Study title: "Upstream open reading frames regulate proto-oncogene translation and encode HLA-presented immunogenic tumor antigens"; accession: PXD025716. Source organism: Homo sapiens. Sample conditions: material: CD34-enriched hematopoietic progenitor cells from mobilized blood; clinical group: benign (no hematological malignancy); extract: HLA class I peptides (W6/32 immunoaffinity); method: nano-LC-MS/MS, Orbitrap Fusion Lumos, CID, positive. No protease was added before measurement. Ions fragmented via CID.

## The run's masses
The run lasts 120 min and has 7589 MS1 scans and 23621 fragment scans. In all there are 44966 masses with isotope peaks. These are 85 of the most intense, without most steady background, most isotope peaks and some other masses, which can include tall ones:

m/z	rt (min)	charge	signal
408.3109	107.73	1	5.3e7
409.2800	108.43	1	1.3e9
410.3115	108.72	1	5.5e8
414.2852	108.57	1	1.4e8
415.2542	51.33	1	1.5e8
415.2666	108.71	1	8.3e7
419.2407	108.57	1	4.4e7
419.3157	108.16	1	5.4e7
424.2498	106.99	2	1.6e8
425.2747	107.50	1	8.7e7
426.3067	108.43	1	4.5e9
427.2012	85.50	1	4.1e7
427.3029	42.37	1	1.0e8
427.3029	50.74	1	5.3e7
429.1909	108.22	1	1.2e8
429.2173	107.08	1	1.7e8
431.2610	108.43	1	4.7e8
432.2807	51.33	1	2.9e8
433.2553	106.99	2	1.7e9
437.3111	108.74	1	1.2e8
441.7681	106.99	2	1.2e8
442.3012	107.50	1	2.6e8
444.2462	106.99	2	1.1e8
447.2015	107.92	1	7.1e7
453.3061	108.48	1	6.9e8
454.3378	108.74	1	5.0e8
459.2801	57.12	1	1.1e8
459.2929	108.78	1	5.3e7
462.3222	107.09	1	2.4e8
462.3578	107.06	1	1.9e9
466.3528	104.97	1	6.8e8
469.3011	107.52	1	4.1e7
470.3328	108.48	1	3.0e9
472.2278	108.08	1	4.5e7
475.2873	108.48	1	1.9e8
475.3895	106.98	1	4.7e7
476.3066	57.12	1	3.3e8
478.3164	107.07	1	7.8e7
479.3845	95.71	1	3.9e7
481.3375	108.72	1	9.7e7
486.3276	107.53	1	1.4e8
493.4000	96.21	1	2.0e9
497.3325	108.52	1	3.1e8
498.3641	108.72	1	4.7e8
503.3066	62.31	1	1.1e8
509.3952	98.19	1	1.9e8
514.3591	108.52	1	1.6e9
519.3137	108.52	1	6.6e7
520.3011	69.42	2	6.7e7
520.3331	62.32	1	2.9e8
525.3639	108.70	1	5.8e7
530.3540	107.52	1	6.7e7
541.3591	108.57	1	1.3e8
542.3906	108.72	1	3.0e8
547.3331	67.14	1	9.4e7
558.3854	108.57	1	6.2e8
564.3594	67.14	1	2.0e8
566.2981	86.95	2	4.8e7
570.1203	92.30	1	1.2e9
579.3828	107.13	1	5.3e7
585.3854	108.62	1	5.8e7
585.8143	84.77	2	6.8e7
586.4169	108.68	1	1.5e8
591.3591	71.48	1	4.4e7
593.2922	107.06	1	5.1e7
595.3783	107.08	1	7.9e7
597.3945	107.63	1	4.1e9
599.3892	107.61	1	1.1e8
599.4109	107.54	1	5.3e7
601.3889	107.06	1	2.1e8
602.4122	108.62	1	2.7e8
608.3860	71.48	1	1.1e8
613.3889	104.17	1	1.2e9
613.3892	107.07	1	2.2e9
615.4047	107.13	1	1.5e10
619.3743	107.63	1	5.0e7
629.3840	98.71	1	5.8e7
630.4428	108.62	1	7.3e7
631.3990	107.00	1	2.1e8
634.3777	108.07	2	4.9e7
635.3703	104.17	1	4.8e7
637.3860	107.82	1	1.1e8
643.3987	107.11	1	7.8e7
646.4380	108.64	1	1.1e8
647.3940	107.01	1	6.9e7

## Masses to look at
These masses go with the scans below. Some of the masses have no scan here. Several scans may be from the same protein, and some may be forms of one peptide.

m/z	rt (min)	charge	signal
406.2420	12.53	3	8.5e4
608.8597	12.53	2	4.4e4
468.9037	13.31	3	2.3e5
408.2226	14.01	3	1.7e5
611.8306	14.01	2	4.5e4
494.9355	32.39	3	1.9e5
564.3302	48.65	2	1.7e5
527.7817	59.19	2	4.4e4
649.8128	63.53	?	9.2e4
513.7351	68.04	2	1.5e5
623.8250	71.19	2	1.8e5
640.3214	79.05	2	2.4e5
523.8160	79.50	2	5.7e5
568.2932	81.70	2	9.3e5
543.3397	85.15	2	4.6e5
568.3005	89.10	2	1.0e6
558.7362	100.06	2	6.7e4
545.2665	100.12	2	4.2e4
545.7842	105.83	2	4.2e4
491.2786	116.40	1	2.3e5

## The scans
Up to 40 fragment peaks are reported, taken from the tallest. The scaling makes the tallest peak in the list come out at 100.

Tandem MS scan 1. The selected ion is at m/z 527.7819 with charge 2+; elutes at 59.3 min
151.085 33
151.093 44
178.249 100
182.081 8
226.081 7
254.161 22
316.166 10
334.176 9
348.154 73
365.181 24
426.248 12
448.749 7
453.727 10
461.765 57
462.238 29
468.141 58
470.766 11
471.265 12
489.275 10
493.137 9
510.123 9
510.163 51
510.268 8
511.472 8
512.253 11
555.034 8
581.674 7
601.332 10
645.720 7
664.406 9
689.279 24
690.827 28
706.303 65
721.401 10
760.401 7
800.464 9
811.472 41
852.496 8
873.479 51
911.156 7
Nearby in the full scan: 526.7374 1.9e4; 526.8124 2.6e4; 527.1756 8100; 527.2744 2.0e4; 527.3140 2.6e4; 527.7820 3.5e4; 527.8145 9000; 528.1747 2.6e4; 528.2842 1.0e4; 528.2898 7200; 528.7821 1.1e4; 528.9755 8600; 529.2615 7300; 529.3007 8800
Marked peaks:
mz,ion
182.08,y_1
664.41,y_6
811.47,y_7
470.77,y_8++
760.40,b_7
873.48,b_8
226.08,b_2-H2O
471.27,y_8++ isotope
Proposed peptide: NEFGKALLY
Estimated confidence: high
From: Zinc finger protein 1 homolog (ZFP1, Q6P2D0)

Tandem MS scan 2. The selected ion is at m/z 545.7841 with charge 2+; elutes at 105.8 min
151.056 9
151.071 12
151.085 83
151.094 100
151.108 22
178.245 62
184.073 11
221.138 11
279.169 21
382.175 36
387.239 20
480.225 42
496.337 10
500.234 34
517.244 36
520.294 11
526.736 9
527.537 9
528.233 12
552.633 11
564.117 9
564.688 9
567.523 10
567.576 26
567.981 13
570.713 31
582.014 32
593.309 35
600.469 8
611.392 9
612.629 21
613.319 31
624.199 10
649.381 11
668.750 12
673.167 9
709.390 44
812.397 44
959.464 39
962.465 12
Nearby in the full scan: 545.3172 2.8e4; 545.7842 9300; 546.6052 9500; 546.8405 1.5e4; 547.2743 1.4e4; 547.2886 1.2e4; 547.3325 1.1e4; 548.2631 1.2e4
Marked peaks:
mz,ion
279.17,y_2
709.39,y_6
382.18,b_3
812.40,b_7
959.46,b_8
Proposed peptide: AYFYGPIFI
Estimated confidence: fairly high
From: Protein polybromo-1 (PBRM1, Q86U86)
Looks chimeric with: GELAELFQW, charge 2, m/z 546.77; its peaks: y_3 480.23, b_5 500.23, y_4 593.31, b_6 613.32

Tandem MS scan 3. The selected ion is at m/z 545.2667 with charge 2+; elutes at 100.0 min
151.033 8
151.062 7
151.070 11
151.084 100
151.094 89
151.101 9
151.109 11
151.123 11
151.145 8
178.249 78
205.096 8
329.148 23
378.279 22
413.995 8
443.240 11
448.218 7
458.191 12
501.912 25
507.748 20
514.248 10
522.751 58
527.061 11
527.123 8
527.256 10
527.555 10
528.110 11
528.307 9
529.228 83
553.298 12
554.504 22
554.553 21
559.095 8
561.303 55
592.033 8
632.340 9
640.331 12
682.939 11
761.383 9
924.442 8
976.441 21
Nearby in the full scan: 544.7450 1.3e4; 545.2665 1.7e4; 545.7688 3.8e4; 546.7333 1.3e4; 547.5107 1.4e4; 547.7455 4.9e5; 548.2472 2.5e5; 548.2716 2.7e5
Marked peaks:
mz,ion
329.15,y_2
458.19,y_3
529.23,y_4
448.22,b_4
561.30,b_5
632.34,b_6
761.38,b_7
924.44,b_8
Proposed peptide: GYLNIAEYF
Estimated confidence: high
From: Protein phosphatase 1 regulatory subunit 12B (PPP1R12B, O60237)

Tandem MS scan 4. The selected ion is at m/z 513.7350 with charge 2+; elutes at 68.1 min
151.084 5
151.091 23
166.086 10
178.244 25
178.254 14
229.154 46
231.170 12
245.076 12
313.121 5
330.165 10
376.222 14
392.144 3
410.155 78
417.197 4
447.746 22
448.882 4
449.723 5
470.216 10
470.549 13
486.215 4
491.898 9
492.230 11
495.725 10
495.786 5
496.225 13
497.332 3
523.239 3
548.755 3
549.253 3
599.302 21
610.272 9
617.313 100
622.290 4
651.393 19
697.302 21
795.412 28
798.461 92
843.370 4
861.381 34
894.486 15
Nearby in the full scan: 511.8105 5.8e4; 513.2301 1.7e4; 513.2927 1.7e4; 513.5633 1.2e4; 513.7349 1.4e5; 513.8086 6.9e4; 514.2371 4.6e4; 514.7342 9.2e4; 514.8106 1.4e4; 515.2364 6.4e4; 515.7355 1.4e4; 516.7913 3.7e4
Marked peaks:
mz,ion
166.09,y_1
410.16,y_3
523.24,y_4
610.27,y_5
697.30,y_6
330.17,b_3
417.20,b_4
617.31,b_6
861.38,b_8
392.14,y_3-H2O
486.22,b_5-H2O
599.30,b_6-H2O
843.37,b_8-H2O
245.08,DE internal
Proposed peptide: SEISSIDEF
Estimated confidence: high
From: Vacuolar protein sorting-associated protein 28 homolog (VPS28, Q9UK41)

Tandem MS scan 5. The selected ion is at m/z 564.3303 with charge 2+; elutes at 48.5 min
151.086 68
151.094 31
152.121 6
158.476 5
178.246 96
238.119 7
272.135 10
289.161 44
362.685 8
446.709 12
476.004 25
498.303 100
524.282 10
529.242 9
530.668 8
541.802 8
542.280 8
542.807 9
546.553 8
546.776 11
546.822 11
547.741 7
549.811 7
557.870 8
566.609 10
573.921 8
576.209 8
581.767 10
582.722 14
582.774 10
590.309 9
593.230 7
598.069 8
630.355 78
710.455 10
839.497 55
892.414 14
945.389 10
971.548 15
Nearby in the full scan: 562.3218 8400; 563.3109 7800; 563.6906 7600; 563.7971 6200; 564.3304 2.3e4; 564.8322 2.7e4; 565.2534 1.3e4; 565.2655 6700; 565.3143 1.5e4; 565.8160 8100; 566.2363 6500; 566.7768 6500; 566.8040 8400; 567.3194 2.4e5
Marked peaks:
mz,ion
289.16,y_2
630.36,y_5
971.55,y_8
498.30,b_4
710.46,b_6
839.50,b_7
272.14,y_2-NH3
Proposed peptide: RLIDVLENR
Estimated confidence: high
From: Probable ATP-dependent RNA helicase DDX23 (DDX23, Q9BUQ8)

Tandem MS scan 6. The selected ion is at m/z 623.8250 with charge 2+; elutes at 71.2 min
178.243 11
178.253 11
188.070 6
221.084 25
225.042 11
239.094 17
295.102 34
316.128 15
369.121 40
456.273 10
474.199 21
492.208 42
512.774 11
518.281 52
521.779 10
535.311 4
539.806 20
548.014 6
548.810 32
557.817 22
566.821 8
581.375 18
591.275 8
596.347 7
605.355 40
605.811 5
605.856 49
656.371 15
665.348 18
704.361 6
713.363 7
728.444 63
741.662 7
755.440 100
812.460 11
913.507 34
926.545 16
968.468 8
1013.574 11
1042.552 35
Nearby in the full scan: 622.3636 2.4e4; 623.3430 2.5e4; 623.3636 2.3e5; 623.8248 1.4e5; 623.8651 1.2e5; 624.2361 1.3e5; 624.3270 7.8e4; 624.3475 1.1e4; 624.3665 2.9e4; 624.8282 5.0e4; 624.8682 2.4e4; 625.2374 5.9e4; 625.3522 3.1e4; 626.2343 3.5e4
Marked peaks:
mz,ion
492.21,y_4
591.28,y_5
704.36,y_6
656.37,b_6
755.44,b_7
812.46,b_8
913.51,b_9
1042.55,b_10
521.78,b_10++
316.13,y_2-H2O
474.20,y_4-H2O
512.77,b_10-H2O++
Proposed peptide: GELSRLVGTEW
Estimated confidence: high
From: Protein polybromo-1 (PBRM1, Q86U86)
Looks chimeric with: LPRTIFPTSTI, charge 2, m/z 623.36; its peaks: y_5 518.28, b_5 581.38, y_6 665.35, b_6 728.44, b_8 926.55, b_9 1013.57

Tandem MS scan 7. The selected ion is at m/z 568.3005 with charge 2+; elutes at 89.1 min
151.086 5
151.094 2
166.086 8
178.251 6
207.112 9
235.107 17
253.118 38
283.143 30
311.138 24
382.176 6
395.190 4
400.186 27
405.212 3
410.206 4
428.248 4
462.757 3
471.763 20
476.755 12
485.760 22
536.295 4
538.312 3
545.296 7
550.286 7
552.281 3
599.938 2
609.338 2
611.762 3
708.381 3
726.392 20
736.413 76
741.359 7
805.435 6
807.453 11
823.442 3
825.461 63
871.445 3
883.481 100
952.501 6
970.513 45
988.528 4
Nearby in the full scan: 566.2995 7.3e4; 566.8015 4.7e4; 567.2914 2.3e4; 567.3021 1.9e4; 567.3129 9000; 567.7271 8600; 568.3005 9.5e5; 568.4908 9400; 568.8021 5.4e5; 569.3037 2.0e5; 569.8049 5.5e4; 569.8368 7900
Marked peaks:
mz,ion
166.09,y_1
253.12,y_2
400.19,y_3
726.39,y_6
825.46,y_7
988.53,y_8
311.14,b_2
410.21,b_3
736.41,b_6
883.48,b_7
970.51,b_8
485.76,b_8++
235.11,y_2-H2O
382.18,y_3-H2O
552.28,y_5-H2O
708.38,y_6-H2O
807.45,y_7-H2O
952.50,b_8-H2O
476.76,b_8-H2O++
283.14,a_2
405.21,GLFS internal
Proposed peptide: FYVRGLFSF
Estimated confidence: high
From: MAU2 chromatid cohesion factor homolog (MAU2, Q9Y6X3)

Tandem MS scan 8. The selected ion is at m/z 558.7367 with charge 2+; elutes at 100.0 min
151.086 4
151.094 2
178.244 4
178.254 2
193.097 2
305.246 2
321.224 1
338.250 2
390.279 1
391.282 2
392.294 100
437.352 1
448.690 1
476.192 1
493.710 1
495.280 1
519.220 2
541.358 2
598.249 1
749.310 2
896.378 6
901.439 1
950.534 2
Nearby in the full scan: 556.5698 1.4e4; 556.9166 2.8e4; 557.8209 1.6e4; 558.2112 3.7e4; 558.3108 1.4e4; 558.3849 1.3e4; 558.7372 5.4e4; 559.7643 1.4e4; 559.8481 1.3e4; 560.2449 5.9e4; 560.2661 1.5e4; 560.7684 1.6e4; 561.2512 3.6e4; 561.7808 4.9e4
Marked peaks:
mz,ion
749.31,y_7
896.38,b_8
193.10,a_2
Proposed peptide: GYFEDVANAM
Estimated confidence: low
From: Phospholipase D1 (PLD1, Q13393), if the peptide is right

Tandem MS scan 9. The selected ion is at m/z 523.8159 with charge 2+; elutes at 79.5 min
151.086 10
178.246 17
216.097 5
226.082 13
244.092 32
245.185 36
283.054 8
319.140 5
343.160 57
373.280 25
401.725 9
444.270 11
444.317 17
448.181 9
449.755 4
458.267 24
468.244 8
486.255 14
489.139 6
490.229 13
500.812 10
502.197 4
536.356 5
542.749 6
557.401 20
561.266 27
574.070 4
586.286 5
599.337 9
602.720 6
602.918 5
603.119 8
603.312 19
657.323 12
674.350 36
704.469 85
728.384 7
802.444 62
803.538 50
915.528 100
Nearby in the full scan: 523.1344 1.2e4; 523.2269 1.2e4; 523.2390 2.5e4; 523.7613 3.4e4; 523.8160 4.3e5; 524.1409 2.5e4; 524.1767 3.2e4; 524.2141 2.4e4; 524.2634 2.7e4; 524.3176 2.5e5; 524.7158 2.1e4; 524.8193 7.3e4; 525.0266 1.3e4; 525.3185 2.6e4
Marked peaks:
mz,ion
245.19,y_2
373.28,y_3
444.32,y_4
557.40,y_5
704.47,y_6
803.54,y_7
244.09,b_2
343.16,b_3
490.23,b_4
603.31,b_5
674.35,b_6
802.44,b_7
401.73,b_7++
915.53,b_8
458.27,b_8++
226.08,b_2-H2O
586.29,b_5-NH3
657.32,b_6-NH3
449.76,b_8-NH3++
216.10,a_2
Proposed peptide: NEVFLAKLI
Estimated confidence: high
From: T-complex protein 1 subunit theta (CCT8, P50990)

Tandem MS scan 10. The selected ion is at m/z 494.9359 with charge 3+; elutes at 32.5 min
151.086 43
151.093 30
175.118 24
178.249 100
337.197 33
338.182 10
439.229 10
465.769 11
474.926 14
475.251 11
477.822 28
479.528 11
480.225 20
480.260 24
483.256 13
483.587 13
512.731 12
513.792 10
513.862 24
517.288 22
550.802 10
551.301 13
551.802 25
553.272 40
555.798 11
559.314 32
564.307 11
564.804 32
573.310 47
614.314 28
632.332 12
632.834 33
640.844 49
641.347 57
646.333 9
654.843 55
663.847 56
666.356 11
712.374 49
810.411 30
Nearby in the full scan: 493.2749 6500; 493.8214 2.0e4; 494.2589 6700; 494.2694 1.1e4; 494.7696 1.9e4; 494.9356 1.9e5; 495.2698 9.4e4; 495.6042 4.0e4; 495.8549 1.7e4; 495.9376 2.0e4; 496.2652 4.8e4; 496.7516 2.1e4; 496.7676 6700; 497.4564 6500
Marked peaks:
mz,ion
175.12,y_1
338.18,y_2
439.23,y_3
553.27,y_4
666.36,y_5
810.41,y_7
614.31,y_10++
663.85,y_11++
517.29,b_4
337.20,b_5++
465.77,b_8++
573.31,b_10++
654.84,b_11++
475.25,y_8-NH3++
564.31,b_10-H2O++
564.80,b_10-NH3++
646.33,b_11-NH3++
Proposed peptide: RVNFRGSLNTYR
Estimated confidence: high
From: Transcription initiation factor IIA subunit 2 (GTF2A2, P52657)

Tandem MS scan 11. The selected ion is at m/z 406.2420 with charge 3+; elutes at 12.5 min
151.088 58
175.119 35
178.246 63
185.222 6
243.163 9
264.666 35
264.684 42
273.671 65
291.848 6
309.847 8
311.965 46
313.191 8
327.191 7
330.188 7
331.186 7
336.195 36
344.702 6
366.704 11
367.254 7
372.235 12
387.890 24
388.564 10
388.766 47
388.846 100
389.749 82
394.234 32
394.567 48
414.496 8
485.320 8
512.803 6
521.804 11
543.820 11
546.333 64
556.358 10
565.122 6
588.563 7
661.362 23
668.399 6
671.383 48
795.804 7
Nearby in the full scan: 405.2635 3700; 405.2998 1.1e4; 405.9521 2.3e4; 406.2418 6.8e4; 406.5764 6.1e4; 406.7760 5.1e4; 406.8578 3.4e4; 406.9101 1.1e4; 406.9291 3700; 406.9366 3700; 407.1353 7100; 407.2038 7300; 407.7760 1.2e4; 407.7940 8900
Marked peaks:
mz,ion
175.12,y_1
546.33,y_5
273.67,y_5++
661.36,y_6
331.19,y_6++
366.70,y_7++
372.24,b_3
485.32,b_4
243.16,b_4++
556.36,b_5
671.38,b_6
336.20,b_6++
521.80,b_10++
264.67,y_5-H2O++
327.19,b_6-H2O++
512.80,b_10-H2O++
Proposed peptide: RSKIADGSVKR
Estimated confidence: high
From: Aldo-keto reductase family 1 member C3 (AKR1C3, P42330) (or a close relative)

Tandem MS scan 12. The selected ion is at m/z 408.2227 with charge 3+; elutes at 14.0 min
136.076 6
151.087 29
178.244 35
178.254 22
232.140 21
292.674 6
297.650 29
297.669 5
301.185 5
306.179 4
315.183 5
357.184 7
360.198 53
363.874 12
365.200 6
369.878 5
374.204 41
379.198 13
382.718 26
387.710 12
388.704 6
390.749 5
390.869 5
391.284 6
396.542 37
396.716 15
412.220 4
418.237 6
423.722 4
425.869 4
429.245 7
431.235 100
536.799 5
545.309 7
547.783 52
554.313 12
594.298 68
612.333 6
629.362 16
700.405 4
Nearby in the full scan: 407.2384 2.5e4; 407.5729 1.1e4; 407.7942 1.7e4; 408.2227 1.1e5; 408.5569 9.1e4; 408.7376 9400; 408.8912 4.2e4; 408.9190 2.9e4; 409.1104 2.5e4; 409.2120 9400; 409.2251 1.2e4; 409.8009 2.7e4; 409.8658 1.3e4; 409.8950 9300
Marked peaks:
mz,ion
232.14,y_2
360.20,y_3
431.24,y_4
594.30,y_5
297.65,y_5++
547.78,y_10++
429.25,b_4
629.36,b_6
315.18,b_6++
396.72,b_7++
388.70,y_7-H2O++
412.22,b_4-NH3
612.33,b_6-NH3
306.18,b_6-H2O++
387.71,b_7-H2O++
423.72,b_8-NH3++
136.08,immonium Y
Proposed peptide: KGKDSLYAQGR
Estimated confidence: high
From: Ribosomal protein eL42-like (RPL36AL, Q969Q0)

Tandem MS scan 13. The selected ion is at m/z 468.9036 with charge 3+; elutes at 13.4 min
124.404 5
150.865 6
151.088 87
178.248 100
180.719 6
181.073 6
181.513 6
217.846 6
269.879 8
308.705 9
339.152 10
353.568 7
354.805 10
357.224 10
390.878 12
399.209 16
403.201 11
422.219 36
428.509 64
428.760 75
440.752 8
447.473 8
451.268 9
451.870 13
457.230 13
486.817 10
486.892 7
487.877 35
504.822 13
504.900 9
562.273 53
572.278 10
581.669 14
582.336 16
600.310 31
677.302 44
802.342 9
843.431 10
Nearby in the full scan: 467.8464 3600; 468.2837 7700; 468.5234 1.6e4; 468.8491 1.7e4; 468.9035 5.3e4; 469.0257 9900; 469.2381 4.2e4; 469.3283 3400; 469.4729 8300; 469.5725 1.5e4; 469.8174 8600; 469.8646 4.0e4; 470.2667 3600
Marked peaks:
mz,ion
399.21,y_3
562.27,y_4
677.30,y_5
339.15,y_5++
403.20,y_6++
357.22,b_3
600.31,b_5
843.43,b_7
422.22,b_7++
572.28,b_9++
Proposed peptide: RSINEKDYHSR
Estimated confidence: high
From: Dual specificity protein kinase CLK1 (CLK1, P49759)

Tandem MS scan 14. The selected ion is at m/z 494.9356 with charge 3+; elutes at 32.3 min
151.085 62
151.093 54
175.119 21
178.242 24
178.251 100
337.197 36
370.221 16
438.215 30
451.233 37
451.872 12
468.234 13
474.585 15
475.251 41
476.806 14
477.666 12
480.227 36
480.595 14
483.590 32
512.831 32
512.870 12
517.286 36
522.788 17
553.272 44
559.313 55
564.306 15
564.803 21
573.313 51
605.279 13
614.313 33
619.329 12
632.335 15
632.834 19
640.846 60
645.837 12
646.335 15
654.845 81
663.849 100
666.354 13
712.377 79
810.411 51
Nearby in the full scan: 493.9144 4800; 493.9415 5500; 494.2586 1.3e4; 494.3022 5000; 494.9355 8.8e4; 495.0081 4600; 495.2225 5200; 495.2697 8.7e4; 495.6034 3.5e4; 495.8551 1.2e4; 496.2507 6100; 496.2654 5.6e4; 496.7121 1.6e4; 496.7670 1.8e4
Same precursor as scan 10 and at about the same time. Shared peaks include scan 10's b_10++, b_11++, y_1, y_4, y_5, y_7, y_10++ and y_11++.
Marked peaks:
mz,ion
175.12,y_1
553.27,y_4
666.35,y_5
810.41,y_7
614.31,y_10++
663.85,y_11++
370.22,b_3
517.29,b_4
337.20,b_5++
522.79,b_9++
573.31,b_10++
654.85,b_11++
564.31,b_10-H2O++
564.80,b_10-NH3++
645.84,b_11-H2O++
646.34,b_11-NH3++
Proposed peptide: RVNFRGSLNTYR
Estimated confidence: high
From: Transcription initiation factor IIA subunit 2 (GTF2A2, P52657)

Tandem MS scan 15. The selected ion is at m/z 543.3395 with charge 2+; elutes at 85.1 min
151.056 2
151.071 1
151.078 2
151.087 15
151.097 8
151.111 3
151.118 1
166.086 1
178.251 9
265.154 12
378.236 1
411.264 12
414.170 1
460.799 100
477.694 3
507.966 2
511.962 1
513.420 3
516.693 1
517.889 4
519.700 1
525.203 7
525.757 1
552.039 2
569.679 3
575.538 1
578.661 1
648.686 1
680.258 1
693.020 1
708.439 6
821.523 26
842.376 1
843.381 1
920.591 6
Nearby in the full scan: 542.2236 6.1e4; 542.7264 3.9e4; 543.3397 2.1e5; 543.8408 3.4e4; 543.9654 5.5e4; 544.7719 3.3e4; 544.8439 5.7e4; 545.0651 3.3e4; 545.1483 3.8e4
Marked peaks:
mz,ion
166.09,y_1
265.15,y_2
378.24,y_3
708.44,b_6
821.52,b_7
411.26,b_7++
920.59,b_8
460.80,b_8++
Proposed peptide: RAPARRLVF
Estimated confidence: fairly high
From: PDZ domain-containing protein GIPC2 (GIPC2, Q8TF65)

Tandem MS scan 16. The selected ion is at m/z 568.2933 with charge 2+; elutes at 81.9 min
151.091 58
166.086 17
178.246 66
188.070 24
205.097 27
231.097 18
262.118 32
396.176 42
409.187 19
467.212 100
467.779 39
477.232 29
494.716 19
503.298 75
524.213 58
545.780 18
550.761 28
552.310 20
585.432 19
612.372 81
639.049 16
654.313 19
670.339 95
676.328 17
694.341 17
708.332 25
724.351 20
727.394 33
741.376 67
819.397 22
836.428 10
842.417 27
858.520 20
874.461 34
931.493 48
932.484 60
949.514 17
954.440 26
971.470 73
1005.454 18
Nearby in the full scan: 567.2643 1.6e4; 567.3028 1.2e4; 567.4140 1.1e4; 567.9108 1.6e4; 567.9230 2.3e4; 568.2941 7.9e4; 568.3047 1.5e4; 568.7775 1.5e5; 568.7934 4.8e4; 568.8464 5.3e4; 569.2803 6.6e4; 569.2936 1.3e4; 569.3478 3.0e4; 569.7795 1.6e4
Marked peaks:
mz,ion
205.10,y_1
262.12,y_2
409.19,y_3
524.21,y_4
708.33,y_6
836.43,y_7
949.51,y_8
612.37,b_6
727.39,b_7
874.46,b_8
931.49,b_9
819.40,y_7-NH3
932.48,y_8-NH3
Proposed peptide: GELKIADFGW
Estimated confidence: high
From: Aurora kinase B (AURKB, Q96GD4) (or a close relative)
Looks chimeric with: EEALNLATEF, charge 2, m/z 568.78; its peaks: y_1 166.09, y_3 396.18, y_4 467.21, b_6 670.34, y_6 694.34, b_7 741.38, b_8 842.42, b_9 971.47

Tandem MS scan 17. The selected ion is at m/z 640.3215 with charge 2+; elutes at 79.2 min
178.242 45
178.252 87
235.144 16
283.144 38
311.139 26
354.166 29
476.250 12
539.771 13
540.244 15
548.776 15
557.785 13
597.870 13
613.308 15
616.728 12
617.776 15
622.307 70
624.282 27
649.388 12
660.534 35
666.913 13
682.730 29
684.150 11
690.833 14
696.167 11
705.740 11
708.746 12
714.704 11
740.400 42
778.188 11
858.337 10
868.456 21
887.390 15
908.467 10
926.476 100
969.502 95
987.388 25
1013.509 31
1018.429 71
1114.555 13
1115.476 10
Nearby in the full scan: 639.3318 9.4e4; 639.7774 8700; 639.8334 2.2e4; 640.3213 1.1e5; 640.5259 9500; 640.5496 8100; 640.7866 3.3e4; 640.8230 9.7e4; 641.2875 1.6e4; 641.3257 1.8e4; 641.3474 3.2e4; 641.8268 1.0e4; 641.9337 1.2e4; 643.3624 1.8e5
Marked peaks:
mz,ion
354.17,y_3
540.24,y_4
868.46,y_7
969.50,y_8
311.14,b_2
740.40,b_6
926.48,b_7
1013.51,b_8
1114.56,b_9
557.79,b_9++
476.25,y_8-H2O++
908.47,b_7-H2O
548.78,b_9-H2O++
283.14,a_2
Proposed peptide: FYTSKLWSTF
Estimated confidence: high
From: Aldo-keto reductase family 1 member C3 (AKR1C3, P42330)

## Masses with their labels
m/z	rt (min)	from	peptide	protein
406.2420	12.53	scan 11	RSKIADGSVKR	AKR1C3 (or a close relative)
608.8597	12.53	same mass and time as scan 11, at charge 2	RSKIADGSVKR	AKR1C3 (or a close relative)
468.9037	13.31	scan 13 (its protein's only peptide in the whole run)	RSINEKDYHSR	CLK1 (rests on one peptide)
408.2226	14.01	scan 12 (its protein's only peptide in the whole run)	KGKDSLYAQGR	RPL36AL (rests on one peptide)
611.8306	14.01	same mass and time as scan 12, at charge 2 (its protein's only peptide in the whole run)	KGKDSLYAQGR	RPL36AL (rests on one peptide)
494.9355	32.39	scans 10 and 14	RVNFRGSLNTYR	GTF2A2
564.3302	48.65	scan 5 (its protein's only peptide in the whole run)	RLIDVLENR	DDX23 (rests on one peptide)
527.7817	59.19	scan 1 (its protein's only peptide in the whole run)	NEFGKALLY	ZFP1 (rests on one peptide)
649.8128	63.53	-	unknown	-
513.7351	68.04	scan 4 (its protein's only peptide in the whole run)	SEISSIDEF	VPS28 (rests on one peptide)
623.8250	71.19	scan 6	GELSRLVGTEW	PBRM1
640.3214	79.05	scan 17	FYTSKLWSTF	AKR1C3
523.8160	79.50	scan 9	NEVFLAKLI	CCT8
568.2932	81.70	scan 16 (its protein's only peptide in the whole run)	GELKIADFGW	AURKB (or a close relative) (rests on one peptide)
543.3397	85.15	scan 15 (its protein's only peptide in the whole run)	RAPARRLVF	GIPC2 (rests on one peptide)
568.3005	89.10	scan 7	FYVRGLFSF	MAU2
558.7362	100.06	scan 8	GYFEDVANAM (uncertain)	PLD1, if the peptide is right
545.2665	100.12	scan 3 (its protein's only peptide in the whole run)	GYLNIAEYF	PPP1R12B (rests on one peptide)
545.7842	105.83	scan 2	AYFYGPIFI	PBRM1
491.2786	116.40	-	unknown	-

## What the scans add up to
- Scans 2 and 6: 2 peptides of Protein polybromo-1 (PBRM1, Q86U86). These scans cover residues 1189-1197 and 1407-1417 of its 1689 residues.
- Scans 11 and 17: 2 peptides of Aldo-keto reductase family 1 member C3 (AKR1C3, P42330). These scans cover residues 66-76 and 80-89 of its 323 residues. 1 of the peptides could also come from a close relative.